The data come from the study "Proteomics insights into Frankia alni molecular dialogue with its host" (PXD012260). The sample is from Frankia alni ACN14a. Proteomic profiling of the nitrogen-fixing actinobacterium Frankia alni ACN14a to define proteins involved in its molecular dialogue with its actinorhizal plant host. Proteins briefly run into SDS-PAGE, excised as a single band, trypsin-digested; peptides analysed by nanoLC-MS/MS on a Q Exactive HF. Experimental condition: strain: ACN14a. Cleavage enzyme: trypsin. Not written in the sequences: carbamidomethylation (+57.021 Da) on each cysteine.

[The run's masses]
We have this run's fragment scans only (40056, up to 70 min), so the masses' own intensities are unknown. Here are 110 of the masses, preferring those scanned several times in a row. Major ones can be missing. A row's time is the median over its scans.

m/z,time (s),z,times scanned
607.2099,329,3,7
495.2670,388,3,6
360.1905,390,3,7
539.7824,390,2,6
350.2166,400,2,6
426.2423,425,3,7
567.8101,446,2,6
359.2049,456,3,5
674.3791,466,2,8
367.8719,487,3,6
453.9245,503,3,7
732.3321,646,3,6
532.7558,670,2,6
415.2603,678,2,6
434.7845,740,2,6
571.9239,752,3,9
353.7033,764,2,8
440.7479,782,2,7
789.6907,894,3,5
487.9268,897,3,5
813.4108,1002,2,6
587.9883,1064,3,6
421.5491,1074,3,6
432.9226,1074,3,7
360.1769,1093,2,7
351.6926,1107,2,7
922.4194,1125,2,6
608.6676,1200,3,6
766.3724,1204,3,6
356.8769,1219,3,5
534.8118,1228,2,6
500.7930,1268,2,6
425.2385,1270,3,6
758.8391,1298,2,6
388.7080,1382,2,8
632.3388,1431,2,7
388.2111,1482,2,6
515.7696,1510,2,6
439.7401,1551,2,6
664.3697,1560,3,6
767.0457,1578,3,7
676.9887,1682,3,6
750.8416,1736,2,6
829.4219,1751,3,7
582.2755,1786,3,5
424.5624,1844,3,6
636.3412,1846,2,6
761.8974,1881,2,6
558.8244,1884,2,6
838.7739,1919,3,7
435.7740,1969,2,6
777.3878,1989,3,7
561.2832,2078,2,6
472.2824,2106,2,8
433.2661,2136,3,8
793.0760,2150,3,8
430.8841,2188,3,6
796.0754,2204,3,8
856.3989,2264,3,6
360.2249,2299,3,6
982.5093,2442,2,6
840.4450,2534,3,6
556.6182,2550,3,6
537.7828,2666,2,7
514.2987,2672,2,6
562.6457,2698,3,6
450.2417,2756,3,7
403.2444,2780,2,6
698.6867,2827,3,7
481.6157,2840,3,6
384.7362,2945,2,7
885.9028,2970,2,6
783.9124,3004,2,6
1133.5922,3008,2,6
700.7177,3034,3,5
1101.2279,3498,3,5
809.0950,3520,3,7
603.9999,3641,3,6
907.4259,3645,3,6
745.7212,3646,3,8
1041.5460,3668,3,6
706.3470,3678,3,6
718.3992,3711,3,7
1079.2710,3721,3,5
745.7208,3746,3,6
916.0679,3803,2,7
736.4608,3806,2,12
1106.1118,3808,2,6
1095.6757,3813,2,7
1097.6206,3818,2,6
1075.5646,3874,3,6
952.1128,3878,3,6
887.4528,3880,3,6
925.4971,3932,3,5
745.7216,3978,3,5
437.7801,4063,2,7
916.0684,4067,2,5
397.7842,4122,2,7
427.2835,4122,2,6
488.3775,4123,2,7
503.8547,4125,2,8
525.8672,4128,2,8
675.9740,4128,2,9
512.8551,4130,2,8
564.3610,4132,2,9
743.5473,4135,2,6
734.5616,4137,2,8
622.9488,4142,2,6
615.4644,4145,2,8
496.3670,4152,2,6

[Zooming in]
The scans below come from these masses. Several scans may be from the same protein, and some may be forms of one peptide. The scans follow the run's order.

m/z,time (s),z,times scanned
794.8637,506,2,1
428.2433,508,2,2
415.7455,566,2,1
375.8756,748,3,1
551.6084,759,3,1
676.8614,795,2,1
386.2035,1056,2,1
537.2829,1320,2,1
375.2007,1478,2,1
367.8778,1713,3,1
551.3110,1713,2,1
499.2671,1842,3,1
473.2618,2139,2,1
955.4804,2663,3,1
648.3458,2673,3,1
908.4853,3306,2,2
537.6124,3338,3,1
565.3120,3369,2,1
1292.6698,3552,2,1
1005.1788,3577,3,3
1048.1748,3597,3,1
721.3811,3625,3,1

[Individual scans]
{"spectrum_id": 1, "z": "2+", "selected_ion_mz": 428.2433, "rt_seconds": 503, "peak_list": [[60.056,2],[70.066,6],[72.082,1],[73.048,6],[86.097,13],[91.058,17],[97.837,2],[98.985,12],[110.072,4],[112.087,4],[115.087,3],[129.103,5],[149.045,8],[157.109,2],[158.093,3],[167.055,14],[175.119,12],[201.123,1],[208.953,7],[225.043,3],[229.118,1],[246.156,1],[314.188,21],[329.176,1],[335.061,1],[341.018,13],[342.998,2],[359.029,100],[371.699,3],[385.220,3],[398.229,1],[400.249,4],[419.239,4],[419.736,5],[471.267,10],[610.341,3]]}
Candidates:
- LDRPQAR [0.85]
Interpreted peaks: y5(2+) at 314.188, immonium L/I at 86.097, y1 at 175.119, y4 at 471.267, immonium P at 70.066, parent-17(2+) at 419.736, immonium R-17 at 112.087, parent-18(2+) at 419.239, y1-17 at 158.093, b3 at 385.220, y6(2+) at 371.699, y1-18 at 157.109, b2 at 229.118, a2 at 201.123, y2 at 246.156

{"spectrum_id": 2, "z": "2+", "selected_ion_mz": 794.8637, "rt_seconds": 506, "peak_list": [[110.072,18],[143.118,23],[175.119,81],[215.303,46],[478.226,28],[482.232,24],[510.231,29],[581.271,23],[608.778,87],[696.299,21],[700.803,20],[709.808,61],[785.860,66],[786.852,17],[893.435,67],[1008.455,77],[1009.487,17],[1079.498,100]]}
Candidates:
- GISDHADGTKESTDR [0.99]
Interpreted peaks: y10 at 1079.498, y11(2+) at 608.778, y1 at 175.119, y9 at 1008.455, y8 at 893.435, parent-18(2+) at 785.860, y13(2+) at 709.808, b5 at 510.231, y4 at 478.226, a5 at 482.232, b6 at 581.271, a2 at 143.118, b7 at 696.299, y13-18(2+) at 700.803, immonium H at 110.072

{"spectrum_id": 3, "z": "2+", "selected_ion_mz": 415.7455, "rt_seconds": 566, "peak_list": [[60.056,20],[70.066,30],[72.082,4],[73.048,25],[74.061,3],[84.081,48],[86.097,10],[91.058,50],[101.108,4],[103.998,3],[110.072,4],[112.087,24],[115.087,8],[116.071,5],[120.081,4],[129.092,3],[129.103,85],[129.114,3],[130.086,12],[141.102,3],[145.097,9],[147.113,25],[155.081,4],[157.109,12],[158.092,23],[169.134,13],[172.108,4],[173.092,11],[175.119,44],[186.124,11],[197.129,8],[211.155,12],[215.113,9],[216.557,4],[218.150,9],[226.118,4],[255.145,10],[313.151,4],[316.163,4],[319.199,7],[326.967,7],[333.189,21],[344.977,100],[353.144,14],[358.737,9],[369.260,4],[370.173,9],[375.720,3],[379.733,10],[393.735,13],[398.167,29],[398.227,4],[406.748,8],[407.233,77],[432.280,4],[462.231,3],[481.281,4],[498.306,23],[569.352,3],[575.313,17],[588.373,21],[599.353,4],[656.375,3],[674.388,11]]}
Candidates:
- RVLETGR [0.99]
Interpreted peaks: parent-17(2+) at 407.233, y1 at 175.119, immonium R-17 at 112.087, y1-17 at 158.092, b4 at 498.306, y3 at 333.189, y5 at 575.313, y1-18 at 157.109, y6 at 674.388, immonium L/I at 86.097, y2-17 at 215.113, parent-18(2+) at 406.748, y3-17 at 316.163, b4-17 at 481.281, b3 at 369.260, immonium V at 72.082, b5 at 599.353, b6 at 656.375, immonium T at 74.061, y4 at 462.231, a1 at 129.114

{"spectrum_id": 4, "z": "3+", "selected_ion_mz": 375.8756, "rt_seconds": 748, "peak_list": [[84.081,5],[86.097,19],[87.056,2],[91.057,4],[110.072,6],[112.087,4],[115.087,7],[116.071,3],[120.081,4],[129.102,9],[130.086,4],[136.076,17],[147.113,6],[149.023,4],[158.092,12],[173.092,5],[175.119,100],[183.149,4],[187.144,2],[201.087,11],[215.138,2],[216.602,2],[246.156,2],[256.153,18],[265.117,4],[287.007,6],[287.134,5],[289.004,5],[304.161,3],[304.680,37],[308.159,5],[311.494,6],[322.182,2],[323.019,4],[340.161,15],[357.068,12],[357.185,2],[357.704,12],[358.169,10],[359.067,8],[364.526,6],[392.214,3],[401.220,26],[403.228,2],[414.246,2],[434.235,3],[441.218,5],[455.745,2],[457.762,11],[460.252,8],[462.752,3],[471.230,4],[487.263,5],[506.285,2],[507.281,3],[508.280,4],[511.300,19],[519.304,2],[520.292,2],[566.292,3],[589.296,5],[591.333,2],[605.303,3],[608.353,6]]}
Candidates:
- NPISARPGGTR [0.99]
Interpreted peaks: y1 at 175.119, y8(2+) at 401.220, immonium L/I at 86.097, y1-17 at 158.092, y7(2+) at 357.704, y9(2+) at 457.762, y5 at 487.263, b3-17 at 308.159, immonium R-17 at 112.087, y8-18(2+) at 392.214, a1 at 87.056, y6(2+) at 322.182, y10(2+) at 506.285

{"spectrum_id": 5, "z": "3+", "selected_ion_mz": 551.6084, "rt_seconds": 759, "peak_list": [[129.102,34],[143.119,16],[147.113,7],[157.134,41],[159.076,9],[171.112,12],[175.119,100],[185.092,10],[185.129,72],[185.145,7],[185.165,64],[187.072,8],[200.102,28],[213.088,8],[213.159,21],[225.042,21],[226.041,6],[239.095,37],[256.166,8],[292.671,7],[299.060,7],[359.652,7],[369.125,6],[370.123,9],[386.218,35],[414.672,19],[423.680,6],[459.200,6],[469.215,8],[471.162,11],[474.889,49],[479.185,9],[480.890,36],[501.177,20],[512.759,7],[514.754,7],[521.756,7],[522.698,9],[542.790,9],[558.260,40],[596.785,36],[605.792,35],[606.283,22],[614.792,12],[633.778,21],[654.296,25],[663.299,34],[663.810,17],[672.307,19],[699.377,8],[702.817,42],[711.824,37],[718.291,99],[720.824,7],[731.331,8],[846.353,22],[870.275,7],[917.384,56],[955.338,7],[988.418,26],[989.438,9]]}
Candidates:
- IVPDGEGNPGDRRDR [0.50]
Interpreted peaks: y1 at 175.119, a2 at 185.165, y13-18(2+) at 711.824, y13(3+) at 480.890, y11-18(2+) at 605.792, y12-18(2+) at 663.299, y11-17(2+) at 606.283, b2 at 213.159, y12(2+) at 672.307, y11(2+) at 614.792, b14-17(2+) at 731.331, y5-18 at 699.377, y4-18(2+) at 292.671, y9(2+) at 521.756, y9-18(2+) at 512.759, y13(2+) at 720.824
Likely also present: IAAQCGDGGPR (2+, m/z 551.26): b2 at 185.129, b3 at 256.166, y6 at 558.260, y7 at 718.291, y8 at 846.353, y9 at 917.384, y10 at 988.418

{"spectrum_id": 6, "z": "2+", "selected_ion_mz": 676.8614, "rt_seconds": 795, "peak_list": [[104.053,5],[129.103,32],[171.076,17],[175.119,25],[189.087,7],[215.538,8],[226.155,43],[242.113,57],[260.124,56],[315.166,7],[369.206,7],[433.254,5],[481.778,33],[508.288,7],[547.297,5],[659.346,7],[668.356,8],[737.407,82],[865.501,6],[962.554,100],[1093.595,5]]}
Candidates:
- TSAMPKPTHNIR [0.99]
Interpreted peaks: y8 at 962.554, y6 at 737.407, b3-18 at 242.113, b3 at 260.124, internal PK at 226.155, y8(2+) at 481.778, y1 at 175.119, b2-18 at 171.076, y6(2+) at 369.206, b2 at 189.087, y7 at 865.501, y9 at 1093.595, y9(2+) at 547.297, immonium M at 104.053, y7(2+) at 433.254

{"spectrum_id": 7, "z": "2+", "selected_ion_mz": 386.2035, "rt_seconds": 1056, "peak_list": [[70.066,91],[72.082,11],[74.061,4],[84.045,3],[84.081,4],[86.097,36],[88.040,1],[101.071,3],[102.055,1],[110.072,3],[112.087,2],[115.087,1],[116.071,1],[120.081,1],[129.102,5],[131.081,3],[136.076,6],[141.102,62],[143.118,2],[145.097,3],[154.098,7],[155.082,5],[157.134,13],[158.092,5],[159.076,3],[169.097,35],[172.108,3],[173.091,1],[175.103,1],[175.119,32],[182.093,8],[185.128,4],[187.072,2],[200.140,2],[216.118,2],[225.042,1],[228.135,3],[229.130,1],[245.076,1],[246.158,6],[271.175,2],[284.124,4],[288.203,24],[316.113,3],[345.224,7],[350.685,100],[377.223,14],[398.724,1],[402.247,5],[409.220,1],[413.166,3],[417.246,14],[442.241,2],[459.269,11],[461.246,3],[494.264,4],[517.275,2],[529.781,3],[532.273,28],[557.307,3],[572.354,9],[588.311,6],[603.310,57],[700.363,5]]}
Candidates:
- APADELR [0.80]
- APADEIR [0.15]
Mass alone cannot separate the I and L versions.
Interpreted peaks, assuming the first: y6(2+) at 350.685, immonium P at 70.066, a2 at 141.102, y5 at 603.310, immonium L/I at 86.097, b2 at 169.097, y1 at 175.119, y4 at 532.273, y2 at 288.203, y3 at 417.246, y1-17 at 158.092, y6 at 700.363, internal PAD at 284.124, immonium E-18 at 84.045, internal ADE at 316.113, internal AD-28 at 159.076, internal PADE at 413.166, y2-17 at 271.175, internal AD at 187.072, immonium R-17 at 112.087, internal DE at 245.076, immonium E at 102.055, immonium D at 88.040

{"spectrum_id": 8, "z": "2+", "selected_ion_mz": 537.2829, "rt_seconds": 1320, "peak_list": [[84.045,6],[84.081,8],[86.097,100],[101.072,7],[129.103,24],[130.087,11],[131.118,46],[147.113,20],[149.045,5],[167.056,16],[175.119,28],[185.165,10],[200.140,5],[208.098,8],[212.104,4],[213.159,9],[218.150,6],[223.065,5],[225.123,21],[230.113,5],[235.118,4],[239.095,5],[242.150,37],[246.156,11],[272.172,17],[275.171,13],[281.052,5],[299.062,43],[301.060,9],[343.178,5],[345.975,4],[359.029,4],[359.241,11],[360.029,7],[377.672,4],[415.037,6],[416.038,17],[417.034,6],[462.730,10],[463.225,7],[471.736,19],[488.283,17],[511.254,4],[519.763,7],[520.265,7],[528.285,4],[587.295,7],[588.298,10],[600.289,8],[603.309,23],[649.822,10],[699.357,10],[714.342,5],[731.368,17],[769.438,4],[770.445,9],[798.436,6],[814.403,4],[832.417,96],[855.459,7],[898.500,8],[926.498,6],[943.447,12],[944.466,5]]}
Candidates:
- LQTQDELAR [0.99]
Interpreted peaks: immonium L/I at 86.097, y7 at 832.417, b2 at 242.150, y1 at 175.119, y5 at 603.309, b2-17 at 225.123, y8-18(2+) at 471.736, y6 at 731.368, y4 at 488.283, y8-17 at 943.447, y2 at 246.156, y3 at 359.241, immonium Q at 101.072, immonium E-18 at 84.045, y6-17 at 714.342, internal QT at 230.113, internal QT-18 at 212.104, y7-18 at 814.403

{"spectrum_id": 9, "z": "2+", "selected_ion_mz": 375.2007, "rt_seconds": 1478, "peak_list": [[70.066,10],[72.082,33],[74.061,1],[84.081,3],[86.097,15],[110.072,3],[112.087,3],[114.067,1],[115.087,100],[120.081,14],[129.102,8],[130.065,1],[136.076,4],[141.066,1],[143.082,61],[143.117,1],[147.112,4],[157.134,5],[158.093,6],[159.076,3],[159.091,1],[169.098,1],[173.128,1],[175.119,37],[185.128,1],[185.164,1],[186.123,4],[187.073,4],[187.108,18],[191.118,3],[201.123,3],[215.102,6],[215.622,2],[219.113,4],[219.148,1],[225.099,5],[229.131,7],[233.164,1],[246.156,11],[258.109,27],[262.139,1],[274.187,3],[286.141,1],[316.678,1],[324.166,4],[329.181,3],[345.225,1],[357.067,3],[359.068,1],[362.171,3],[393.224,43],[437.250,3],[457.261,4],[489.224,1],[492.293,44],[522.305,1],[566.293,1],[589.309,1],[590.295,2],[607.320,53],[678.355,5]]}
Candidates:
- AADVFAR [0.99]
Interpreted peaks: a2 at 115.087, b2 at 143.082, y5 at 607.320, y4 at 492.293, y3 at 393.224, y1 at 175.119, immonium V at 72.082, b3 at 258.109, internal DV-28 at 187.108, immonium F at 120.081, y2 at 246.156, y2-17 at 229.131, internal DV at 215.102, y1-17 at 158.093, y6 at 678.355, internal AD at 187.073, internal FA at 219.113, internal DVF at 362.171, internal AD-28 at 159.076, immonium R-17 at 112.087, internal FA-28 at 191.118, y5-17 at 590.295, y5-18 at 589.309, internal ADV at 286.141

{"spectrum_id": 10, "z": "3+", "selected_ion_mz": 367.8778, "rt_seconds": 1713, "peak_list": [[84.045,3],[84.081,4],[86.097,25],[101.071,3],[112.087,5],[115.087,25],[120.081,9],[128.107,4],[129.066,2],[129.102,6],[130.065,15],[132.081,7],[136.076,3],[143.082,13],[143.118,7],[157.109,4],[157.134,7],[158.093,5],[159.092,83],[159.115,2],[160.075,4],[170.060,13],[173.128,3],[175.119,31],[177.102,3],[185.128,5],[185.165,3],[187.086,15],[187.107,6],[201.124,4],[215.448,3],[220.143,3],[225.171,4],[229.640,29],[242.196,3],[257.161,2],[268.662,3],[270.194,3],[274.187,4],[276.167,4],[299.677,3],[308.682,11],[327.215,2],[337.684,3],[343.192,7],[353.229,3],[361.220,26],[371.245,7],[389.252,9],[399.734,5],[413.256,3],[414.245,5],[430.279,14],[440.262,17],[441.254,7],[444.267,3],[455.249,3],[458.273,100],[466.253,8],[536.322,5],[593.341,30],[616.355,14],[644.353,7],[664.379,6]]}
Candidates:
- RITSWPSVR [0.99]
Interpreted peaks: b4 at 458.273, immonium W at 159.092, y1 at 175.119, b4(2+) at 229.640, y3 at 361.220, immonium L/I at 86.097, b4-18 at 440.262, a5 at 616.355, a4 at 430.279, b5 at 644.353, b3 at 371.245, internal SV at 187.107, y1-17 at 158.093, immonium R-17 at 112.087, y2 at 274.187, y1-18 at 157.109, b8-18(2+) at 455.249, a2 at 242.196, b3-18 at 353.229, b2 at 270.194, internal SV-28 at 159.115, y2-17 at 257.161

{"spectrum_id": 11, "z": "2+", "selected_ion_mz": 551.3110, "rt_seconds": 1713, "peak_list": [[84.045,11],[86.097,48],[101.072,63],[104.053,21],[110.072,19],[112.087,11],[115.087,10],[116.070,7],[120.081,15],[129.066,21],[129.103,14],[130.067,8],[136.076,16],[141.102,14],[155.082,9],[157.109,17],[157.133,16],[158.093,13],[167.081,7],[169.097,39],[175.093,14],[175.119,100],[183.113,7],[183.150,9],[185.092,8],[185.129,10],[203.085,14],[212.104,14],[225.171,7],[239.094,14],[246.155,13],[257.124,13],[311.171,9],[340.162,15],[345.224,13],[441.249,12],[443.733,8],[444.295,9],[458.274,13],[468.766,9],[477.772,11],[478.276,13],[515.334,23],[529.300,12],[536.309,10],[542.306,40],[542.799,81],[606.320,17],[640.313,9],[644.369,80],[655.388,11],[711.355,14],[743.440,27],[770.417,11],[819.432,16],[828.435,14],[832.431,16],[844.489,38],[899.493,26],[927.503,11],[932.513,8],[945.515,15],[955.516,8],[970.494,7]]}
Candidates:
- RITSWPSVR [0.99]
Interpreted peaks: y1 at 175.119, parent-17(2+) at 542.799, immonium L/I at 86.097, parent-18(2+) at 542.306, y1-18 at 157.109, y7 at 832.431, y8 at 945.515, b7 at 828.435, y1-17 at 158.093, b4 at 458.274, b4-17 at 441.249, b8 at 927.503, immonium R-17 at 112.087

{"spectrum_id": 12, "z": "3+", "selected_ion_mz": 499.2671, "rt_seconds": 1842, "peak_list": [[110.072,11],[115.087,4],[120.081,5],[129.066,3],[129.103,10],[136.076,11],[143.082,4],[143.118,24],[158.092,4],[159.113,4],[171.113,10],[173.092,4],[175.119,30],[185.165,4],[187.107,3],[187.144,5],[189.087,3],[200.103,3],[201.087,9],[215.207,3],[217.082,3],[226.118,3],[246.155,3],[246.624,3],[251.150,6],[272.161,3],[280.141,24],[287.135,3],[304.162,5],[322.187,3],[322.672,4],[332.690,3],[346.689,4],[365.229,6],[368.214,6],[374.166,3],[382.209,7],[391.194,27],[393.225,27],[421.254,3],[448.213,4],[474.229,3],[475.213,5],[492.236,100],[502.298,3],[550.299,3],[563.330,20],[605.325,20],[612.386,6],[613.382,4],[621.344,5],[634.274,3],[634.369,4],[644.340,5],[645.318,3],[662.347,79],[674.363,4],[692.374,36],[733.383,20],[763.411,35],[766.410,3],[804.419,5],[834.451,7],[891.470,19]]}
Candidates:
- AAHLVAEAAGITSER [0.99]
Interpreted peaks: y6 at 662.347, b7 at 692.374, b8 at 763.411, y1 at 175.119, y3 at 391.194, b4 at 393.225, b3 at 280.141, internal VA-28 at 143.118, y5 at 605.325, b6 at 563.330, y7 at 733.383, b10 at 891.470, immonium H at 110.072, internal VA at 171.113, internal AE at 201.087, b9 at 834.451, b8(2+) at 382.209, a4 at 365.229, internal HL at 251.150, y8 at 804.419, y2 at 304.162, y4-17 at 475.213, y6-18 at 644.340, b2 at 143.082, a2 at 115.087, y6-18(2+) at 322.672, b7(2+) at 346.689, internal AE-28 at 173.092, y1-17 at 158.092, b7-18 at 674.363, internal GIT at 272.161, internal AAG at 200.103, y2-17 at 287.135, y4(2+) at 246.624, y4-18 at 474.229, y3-17 at 374.166, internal AHLV at 421.254, internal SE at 217.082, internal AHL at 322.187, y6-17 at 645.318, internal AG at 129.066, internal TS at 189.087

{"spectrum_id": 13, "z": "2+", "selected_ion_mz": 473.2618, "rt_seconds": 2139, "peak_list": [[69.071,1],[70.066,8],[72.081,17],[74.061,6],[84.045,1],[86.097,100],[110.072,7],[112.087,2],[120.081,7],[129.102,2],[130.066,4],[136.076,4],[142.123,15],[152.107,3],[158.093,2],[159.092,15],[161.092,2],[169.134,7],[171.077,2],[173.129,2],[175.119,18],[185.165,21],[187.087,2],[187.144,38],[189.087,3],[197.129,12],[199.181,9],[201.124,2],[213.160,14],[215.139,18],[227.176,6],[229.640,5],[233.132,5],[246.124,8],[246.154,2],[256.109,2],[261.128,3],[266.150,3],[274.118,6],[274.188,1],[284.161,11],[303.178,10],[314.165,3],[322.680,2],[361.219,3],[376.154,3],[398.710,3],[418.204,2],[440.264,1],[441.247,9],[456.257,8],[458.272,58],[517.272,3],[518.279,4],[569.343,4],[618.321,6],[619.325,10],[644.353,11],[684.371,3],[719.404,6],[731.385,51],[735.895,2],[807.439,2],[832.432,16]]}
Relative to scan 10, the neutral mass is about 156.10 Da lighter. The peaks in common include that scan's y1, y2 and y3. Shifted by that mass: scan 10's b3 to 215.139 (b2 here).
Candidates:
- ITSWPSVR [0.99]
Interpreted peaks: immonium L/I at 86.097, y4 at 458.272, y6 at 731.385, a2 at 187.144, y1 at 175.119, b2 at 215.139, immonium V at 72.081, y7 at 832.432, immonium W at 159.092, b2-18 at 197.129, y5 at 644.353, b3-18 at 284.161, y4-17 at 441.247, immonium P at 70.066, internal SW-28 at 246.124, immonium T at 74.061, internal SW at 274.118, y4(2+) at 229.640, y5-17(2+) at 314.165, y3 at 361.219, internal TS at 189.087, y1-17 at 158.093, internal TS-28 at 161.092, y5(2+) at 322.680, immonium R-17 at 112.087, internal TS-18 at 171.077, internal SW-18 at 256.109, y2 at 274.188, y4-18 at 440.264
Likely also present: VLITVDGAR (2+, m/z 472.28): b2 at 213.160, y3 at 303.178, y4 at 418.204, y5 at 517.272, y6 at 618.321

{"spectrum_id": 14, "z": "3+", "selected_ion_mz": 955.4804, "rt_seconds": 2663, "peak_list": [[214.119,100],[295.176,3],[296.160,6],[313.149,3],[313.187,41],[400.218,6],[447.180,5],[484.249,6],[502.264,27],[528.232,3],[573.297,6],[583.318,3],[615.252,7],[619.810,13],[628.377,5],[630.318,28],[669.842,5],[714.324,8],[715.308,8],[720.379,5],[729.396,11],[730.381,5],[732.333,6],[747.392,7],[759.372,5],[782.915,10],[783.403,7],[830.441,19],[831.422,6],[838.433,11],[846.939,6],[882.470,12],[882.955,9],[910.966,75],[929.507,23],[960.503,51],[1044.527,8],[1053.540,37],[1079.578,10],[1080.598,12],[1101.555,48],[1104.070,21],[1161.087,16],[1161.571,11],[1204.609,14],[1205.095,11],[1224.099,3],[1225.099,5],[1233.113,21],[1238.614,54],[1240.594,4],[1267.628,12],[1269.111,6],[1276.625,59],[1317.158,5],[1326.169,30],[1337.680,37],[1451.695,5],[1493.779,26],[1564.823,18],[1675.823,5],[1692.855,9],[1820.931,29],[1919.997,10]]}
Candidates:
- NVVSGSNTWVGAQAGVVHGDVTVGAPTER [0.99]
Interpreted peaks: b2 at 214.119, b19(2+) at 910.966, y26(2+) at 1276.625, y12 at 1238.614, y20(2+) at 960.503, y11 at 1101.555, b3 at 313.187, y21(2+) at 1053.540, y13 at 1337.680, y27(2+) at 1326.169, b19 at 1820.931, y6 at 630.318, y4 at 502.264, y15 at 1493.779, y9 at 929.507, y22(2+) at 1104.070, y25(2+) at 1233.113, y8 at 830.441, y16 at 1564.823, y23(2+) at 1161.087, y24(2+) at 1204.609, y12(2+) at 619.810, y18(2+) at 882.470, y26-18(2+) at 1267.628, y17-17(2+) at 838.433, y7 at 729.396, y16(2+) at 782.915, y20 at 1919.997, y17 at 1692.855, b10 at 1044.527, y15(2+) at 747.392, b3-17 at 296.160, y17(2+) at 846.939, y5 at 573.297, b4 at 400.218, y4-18 at 484.249, b8 at 759.372, y17-17 at 1675.823, y27-18(2+) at 1317.158, y25-18(2+) at 1224.099, b3-18 at 295.176

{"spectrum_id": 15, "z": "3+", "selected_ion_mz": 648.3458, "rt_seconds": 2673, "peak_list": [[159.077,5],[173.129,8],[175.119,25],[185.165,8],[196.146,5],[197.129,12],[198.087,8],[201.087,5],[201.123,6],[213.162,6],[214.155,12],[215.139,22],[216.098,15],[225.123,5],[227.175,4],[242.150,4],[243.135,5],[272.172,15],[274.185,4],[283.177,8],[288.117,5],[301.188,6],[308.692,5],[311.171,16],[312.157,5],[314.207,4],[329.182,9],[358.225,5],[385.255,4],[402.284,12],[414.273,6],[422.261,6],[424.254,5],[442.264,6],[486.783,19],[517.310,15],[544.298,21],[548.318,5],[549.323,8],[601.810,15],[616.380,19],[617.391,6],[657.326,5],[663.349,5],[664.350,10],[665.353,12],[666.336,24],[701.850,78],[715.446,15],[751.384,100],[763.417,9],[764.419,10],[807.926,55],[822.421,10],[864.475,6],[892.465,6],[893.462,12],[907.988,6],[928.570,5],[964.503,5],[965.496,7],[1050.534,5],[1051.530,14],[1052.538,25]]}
Candidates: no peptide assigned

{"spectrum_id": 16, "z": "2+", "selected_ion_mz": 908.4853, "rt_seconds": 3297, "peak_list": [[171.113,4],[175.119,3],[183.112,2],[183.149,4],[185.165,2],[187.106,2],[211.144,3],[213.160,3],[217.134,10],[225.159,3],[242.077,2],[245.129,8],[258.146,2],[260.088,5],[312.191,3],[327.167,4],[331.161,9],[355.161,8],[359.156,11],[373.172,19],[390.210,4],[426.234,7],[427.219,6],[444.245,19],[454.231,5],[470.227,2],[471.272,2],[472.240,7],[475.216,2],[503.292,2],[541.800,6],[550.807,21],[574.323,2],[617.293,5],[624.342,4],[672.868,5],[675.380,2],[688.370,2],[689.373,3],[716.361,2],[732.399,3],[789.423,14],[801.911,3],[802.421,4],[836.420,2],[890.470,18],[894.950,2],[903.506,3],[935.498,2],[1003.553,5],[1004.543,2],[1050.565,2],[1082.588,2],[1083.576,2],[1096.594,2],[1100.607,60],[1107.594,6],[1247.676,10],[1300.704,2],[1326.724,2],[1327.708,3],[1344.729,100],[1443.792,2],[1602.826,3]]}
Candidates:
- LGSDVPFPLTGGTALGTGR [0.99]
Interpreted peaks: y14 at 1344.729, y12 at 1100.607, y12(2+) at 550.807, b4 at 373.172, a5 at 444.245, y10 at 890.470, y9 at 789.423, internal GSDV at 359.156, internal PF-28 at 217.134, y13 at 1247.676, internal PF at 245.129, b4-18 at 355.161, internal PLTGG at 426.234, b5 at 472.240, y12-18(2+) at 541.800, internal GSD at 260.088, y14(2+) at 672.868, y11 at 1003.553, b5-18 at 454.231, internal PL-28 at 183.149, y4 at 390.210, b2 at 171.113, y13(2+) at 624.342, internal PLT at 312.191, internal PL at 211.144, y1 at 175.119, y8 at 732.399, y14-17 at 1327.708, y5 at 503.292, b3 at 258.146, b7 at 716.361, a7 at 688.370, y12-17 at 1083.576, y14-18 at 1326.724, internal GSD-18 at 242.077, y7 at 675.380, y12-18 at 1082.588, y15 at 1443.792

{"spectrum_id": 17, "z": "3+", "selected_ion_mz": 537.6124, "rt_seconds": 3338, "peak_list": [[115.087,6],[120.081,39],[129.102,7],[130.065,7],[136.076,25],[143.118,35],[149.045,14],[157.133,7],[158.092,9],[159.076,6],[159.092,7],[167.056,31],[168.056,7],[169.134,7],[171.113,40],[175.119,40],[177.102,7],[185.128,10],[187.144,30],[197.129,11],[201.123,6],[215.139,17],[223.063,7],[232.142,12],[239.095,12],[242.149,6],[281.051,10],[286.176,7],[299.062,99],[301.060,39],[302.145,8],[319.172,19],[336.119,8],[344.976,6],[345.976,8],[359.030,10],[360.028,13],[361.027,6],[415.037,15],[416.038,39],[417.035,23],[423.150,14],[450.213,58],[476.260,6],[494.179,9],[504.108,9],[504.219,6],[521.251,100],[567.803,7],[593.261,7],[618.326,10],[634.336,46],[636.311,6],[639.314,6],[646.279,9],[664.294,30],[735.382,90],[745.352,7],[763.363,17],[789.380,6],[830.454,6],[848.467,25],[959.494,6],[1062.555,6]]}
Candidates:
- VAASGYDVITLAMSGR [0.99]
Interpreted peaks: y5 at 521.251, y7 at 735.382, y4 at 450.213, y6 at 634.336, b2 at 171.113, y1 at 175.119, a2 at 143.118, b7 at 664.294, internal IT-28 at 187.144, y8 at 848.467, immonium Y at 136.076, y3 at 319.172, internal IT at 215.139, b8 at 763.363, internal SGYD at 423.150, y2 at 232.142, internal IT-18 at 197.129, internal LA at 185.128, y1-17 at 158.092, b7-18 at 646.279, internal GYD at 336.119, y3-17 at 302.145, internal LA-28 at 157.133, b8-18 at 745.352, internal TLA at 286.176, y8-18 at 830.454, internal AS at 159.076, b3 at 242.149, y5-17 at 504.219, y10 at 1062.555

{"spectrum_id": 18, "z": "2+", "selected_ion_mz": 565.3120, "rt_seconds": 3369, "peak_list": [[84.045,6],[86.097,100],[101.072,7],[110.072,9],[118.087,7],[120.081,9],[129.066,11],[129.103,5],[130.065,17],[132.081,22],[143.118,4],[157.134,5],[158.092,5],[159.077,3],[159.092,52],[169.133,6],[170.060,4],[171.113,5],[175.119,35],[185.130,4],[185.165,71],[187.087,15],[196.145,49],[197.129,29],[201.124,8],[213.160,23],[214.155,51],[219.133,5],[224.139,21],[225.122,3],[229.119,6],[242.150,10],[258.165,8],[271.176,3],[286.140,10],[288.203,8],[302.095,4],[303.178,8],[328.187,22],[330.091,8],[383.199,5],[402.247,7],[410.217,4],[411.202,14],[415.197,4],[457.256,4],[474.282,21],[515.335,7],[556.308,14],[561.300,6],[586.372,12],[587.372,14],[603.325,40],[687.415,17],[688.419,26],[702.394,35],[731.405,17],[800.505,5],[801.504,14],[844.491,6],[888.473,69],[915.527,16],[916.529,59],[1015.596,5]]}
Candidates:
- QIWVEWLR [0.99]
Interpreted peaks: immonium L/I at 86.097, y6 at 888.473, immonium W at 159.092, a2 at 214.155, y4 at 603.325, y1 at 175.119, y5 at 702.394, b2-18 at 224.139, y3 at 474.282, b3-17 at 411.202, parent-18(2+) at 556.308, b2 at 242.150, internal VE-28 at 201.124, y2 at 288.203, a1 at 101.072, immonium E-18 at 84.045, internal VE at 229.119, y1-17 at 158.092, internal WVE at 415.197, y3-17 at 457.256, b3-18 at 410.217, y2-17 at 271.176, b2-17 at 225.122
Likely also present: LVDLTALVGAR (2+, m/z 564.34): b2 at 213.160, y3 at 303.178, b3 at 328.187, y4 at 402.247, y7 at 687.415, y9 at 915.527

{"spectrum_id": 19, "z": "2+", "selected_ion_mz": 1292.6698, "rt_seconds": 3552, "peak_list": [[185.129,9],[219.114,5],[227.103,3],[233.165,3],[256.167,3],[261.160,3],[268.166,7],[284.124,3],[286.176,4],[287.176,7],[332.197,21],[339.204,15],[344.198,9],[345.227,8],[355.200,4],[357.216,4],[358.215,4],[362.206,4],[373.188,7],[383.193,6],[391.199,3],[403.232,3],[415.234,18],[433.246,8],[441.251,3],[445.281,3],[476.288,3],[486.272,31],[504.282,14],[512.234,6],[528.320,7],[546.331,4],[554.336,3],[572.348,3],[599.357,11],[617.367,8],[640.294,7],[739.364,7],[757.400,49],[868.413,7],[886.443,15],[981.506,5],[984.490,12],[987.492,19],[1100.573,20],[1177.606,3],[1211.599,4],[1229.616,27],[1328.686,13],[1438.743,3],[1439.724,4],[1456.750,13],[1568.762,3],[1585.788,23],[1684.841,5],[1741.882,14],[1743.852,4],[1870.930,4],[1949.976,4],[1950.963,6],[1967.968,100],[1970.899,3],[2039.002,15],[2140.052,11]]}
Candidates:
- IAFLTAPEGVEQVELTEPWEAVR [0.99]
Interpreted peaks: y17 at 1967.968, y6 at 757.400, y10 at 1229.616, y13 at 1585.788, b3 at 332.197, y9 at 1100.573, y8 at 987.492, y7 at 886.443, y18 at 2039.002, y15 at 1741.882, y11 at 1328.686, y12 at 1456.750, y17(2+) at 984.490, y19 at 2140.052, b6-18 at 599.357, internal FLT-18 at 344.198, b2 at 185.129, y3 at 345.227, b6 at 617.367, internal AFLT at 433.246, b5-18 at 528.320, internal PEGVEQ at 640.294, internal LTA-18 at 268.166, internal PEGVE at 512.234, internal PEGV at 383.193, y17-17 at 1950.963, internal AF at 219.114, y14 at 1684.841, y10-18 at 1211.599, y16 at 1870.930, y12-17 at 1439.724, internal FLT at 362.206, y17-18 at 1949.976, internal LTA at 286.176, b5 at 546.331, internal PEG at 284.124, y12-18 at 1438.743, internal PE at 227.103, internal FL-28 at 233.165, y13-17 at 1568.762, b4 at 445.281, internal FL at 261.160

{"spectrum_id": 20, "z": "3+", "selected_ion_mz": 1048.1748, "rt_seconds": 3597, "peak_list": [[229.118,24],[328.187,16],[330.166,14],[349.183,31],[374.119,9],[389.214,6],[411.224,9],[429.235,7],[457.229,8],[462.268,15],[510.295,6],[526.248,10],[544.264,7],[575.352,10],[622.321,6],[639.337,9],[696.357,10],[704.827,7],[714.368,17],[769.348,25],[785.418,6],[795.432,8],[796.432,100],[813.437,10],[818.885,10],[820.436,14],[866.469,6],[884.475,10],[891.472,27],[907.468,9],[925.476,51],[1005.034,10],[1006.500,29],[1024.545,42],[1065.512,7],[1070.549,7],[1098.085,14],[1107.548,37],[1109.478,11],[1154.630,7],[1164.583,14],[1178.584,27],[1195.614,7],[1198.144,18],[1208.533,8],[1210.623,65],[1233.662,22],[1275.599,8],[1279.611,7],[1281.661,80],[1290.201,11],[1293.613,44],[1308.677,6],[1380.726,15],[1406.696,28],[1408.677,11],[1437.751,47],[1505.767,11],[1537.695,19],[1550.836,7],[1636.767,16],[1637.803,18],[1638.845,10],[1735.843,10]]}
Candidates:
- TDLVNAGAHWVDEEVVIDATDANMLISSR with an M+1 precursor [0.99]
Interpreted peaks: y12 at 1293.613, y10 at 1107.548, y3 at 349.183, y9 at 1006.500, y13 at 1406.696, y11 at 1178.584, y8 at 891.472, b14(2+) at 769.348, b14 at 1537.695, b15 at 1636.767, internal DLV at 328.187, y4 at 462.268, y7 at 820.436, b11 at 1164.583, b3 at 330.166, y14 at 1505.767, y5 at 575.352, b16 at 1735.843, b15(2+) at 818.885, b5-17 at 526.248, b4-18 at 411.224, internal DEE at 374.119, internal EEVV at 457.229, y12-18 at 1275.599, b4 at 429.235, b10 at 1065.512, b13(2+) at 704.827, b12 at 1279.611

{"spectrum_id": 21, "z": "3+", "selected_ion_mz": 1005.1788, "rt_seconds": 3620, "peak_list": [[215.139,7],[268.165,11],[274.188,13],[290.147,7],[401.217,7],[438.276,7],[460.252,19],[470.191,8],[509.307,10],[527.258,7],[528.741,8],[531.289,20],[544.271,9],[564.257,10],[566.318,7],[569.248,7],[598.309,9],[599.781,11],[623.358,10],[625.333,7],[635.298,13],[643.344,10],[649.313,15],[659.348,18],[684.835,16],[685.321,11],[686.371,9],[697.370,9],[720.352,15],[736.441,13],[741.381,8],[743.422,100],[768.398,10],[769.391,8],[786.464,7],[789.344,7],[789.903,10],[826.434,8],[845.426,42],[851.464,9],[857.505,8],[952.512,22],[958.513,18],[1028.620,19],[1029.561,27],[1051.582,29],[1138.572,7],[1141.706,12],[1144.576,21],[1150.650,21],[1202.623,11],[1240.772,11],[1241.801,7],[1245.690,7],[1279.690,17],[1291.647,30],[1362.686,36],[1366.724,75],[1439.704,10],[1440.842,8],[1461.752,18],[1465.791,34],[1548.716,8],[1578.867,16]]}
Candidates:
- GIPVAAGMAGGSADAAAALVAFDALWQAGLDR [0.99]
Interpreted peaks: y7 at 845.426, y12 at 1362.686, y11 at 1291.647, y9 at 1029.561, y10 at 1144.576, y5 at 531.289, y4 at 460.252, y8 at 958.513, y6 at 659.348, y13 at 1461.752, b3 at 268.165, b6 at 509.307, b18 at 1439.704, b8 at 697.370, b5 at 438.276, y2 at 290.147

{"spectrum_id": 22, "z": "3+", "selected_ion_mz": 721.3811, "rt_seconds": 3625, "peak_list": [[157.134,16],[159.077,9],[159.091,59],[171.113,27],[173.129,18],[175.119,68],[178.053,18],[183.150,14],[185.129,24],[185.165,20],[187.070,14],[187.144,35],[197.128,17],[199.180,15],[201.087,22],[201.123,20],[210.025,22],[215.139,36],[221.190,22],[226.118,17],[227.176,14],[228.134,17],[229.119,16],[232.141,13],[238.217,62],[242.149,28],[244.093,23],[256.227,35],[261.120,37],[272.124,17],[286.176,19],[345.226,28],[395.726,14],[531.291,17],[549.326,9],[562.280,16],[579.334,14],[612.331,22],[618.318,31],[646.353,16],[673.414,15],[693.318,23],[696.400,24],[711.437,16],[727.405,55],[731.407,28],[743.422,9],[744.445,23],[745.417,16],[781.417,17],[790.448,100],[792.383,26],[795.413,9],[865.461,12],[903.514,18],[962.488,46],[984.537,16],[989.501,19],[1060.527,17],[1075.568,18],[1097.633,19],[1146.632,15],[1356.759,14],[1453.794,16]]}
Candidates:
- AVANAASFAIALAEELSADLGR with an M+2 precursor [0.70]
- AVAN[Deamidated]AASFAIALAEELSADLGR with an M+1 precursor [0.20]
Deamidation and a 13C precursor both add about 1 Da.
Interpreted peaks, assuming the first: y1 at 175.119, y6 at 618.318, y7 at 731.407, y3 at 345.226, b3 at 242.149, b2 at 171.113, y9 at 989.501, y10 at 1060.527, y5 at 531.291, y2 at 232.141

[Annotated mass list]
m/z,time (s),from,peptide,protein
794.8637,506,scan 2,GISDHADGTKESTDR,Nucleoside phosphorylase domain-containing protein (Q0RIW1)
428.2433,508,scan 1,LDRPQAR,Enoyl-CoA hydratase/carnitine racemase (Partial match) (Q0RF42)
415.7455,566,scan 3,RVLETGR,ispE
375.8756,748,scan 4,NPISARPGGTR,Enoyl-CoA hydratase/carnitine racemase (Partial match) (Q0RF42)
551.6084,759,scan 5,IVPDGEGNPGDRRDR (only a guess),"Uncharacterized protein (Q0RU20), if the peptide is right"
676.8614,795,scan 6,TSAMPKPTHNIR,Nucleoside phosphorylase domain-containing protein (Q0RIW1)
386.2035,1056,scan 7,APADELR (I or L uncertain),Intracellular proteinase with glutamine amidotransferase-like domain (Partial match) (Q0REY3)
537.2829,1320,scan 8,LQTQDELAR,Uncharacterized protein (Q0RU20)
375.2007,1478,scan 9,AADVFAR,Intracellular proteinase with glutamine amidotransferase-like domain (Partial match) (Q0REY3)
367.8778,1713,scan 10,RITSWPSVR,Intracellular proteinase with glutamine amidotransferase-like domain (Partial match) (Q0REY3)
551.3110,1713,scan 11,RITSWPSVR,Intracellular proteinase with glutamine amidotransferase-like domain (Partial match) (Q0REY3)
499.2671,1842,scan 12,AAHLVAEAAGITSER,ispE
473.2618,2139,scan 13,ITSWPSVR,Intracellular proteinase with glutamine amidotransferase-like domain (Partial match) (Q0REY3)
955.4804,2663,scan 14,NVVSGSNTWVGAQAGVVHGDVTVGAPTER,Nucleoside phosphorylase domain-containing protein (Q0RIW1)
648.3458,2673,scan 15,unknown,-
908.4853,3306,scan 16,LGSDVPFPLTGGTALGTGR,ispE
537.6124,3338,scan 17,VAASGYDVITLAMSGR,Enoyl-CoA hydratase/carnitine racemase (Partial match) (Q0RF42)
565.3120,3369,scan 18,QIWVEWLR,Uncharacterized protein (Q0RU20)
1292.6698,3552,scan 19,IAFLTAPEGVEQVELTEPWEAVR,Intracellular proteinase with glutamine amidotransferase-like domain (Partial match) (Q0REY3)
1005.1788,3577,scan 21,GIPVAAGMAGGSADAAAALVAFDALWQAGLDR,ispE
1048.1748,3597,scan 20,TDLVNAGAHWVDEEVVIDATDANMLISSR with an M+1 precursor,Intracellular proteinase with glutamine amidotransferase-like domain (Partial match) (Q0REY3)
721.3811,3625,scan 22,AVANAASFAIALAEELSADLGR with an M+2 precursor (uncertain),Nucleoside phosphorylase domain-containing protein (Q0RIW1)

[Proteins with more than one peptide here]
- Scans 1, 4 and 17: 3 peptides of Enoyl-CoA hydratase/carnitine racemase (Partial match) (FRAAL5276, Q0RF42). These scans cover residues 55-72 and 263-278 of its 321 residues.
- Scans 2, 6, 14 and 22: 4 peptides of Nucleoside phosphorylase domain-containing protein (FRAAL3911, Q0RIW1). These scans cover residues 183-197, 204-225 and 235-275 of its 362 residues.
- Scans 3, 12, 16 and 21: 4 peptides of 4-diphosphocytidyl-2-C-methyl-D-erythritol kinase (ispE, Q0RCC7). These scans cover residues 119-133, 141-172, 182-200 and 284-290 of its 358 residues.
- Scans 7, 9, 10, 11, 13, 19 and 20: 6 peptides of Intracellular proteinase with glutamine amidotransferase-like domain (Partial match) (FRAAL5336, Q0REY3). These scans cover residues 10-32, 129-166, 216-222 and 236-242 of its 242 residues.
- Scans 8 and 18: 2 peptides of Uncharacterized protein (FRAAL0247, Q0RU20). These scans cover residues 84-92 and 281-288 of its 409 residues. Scan 5 may belong here too.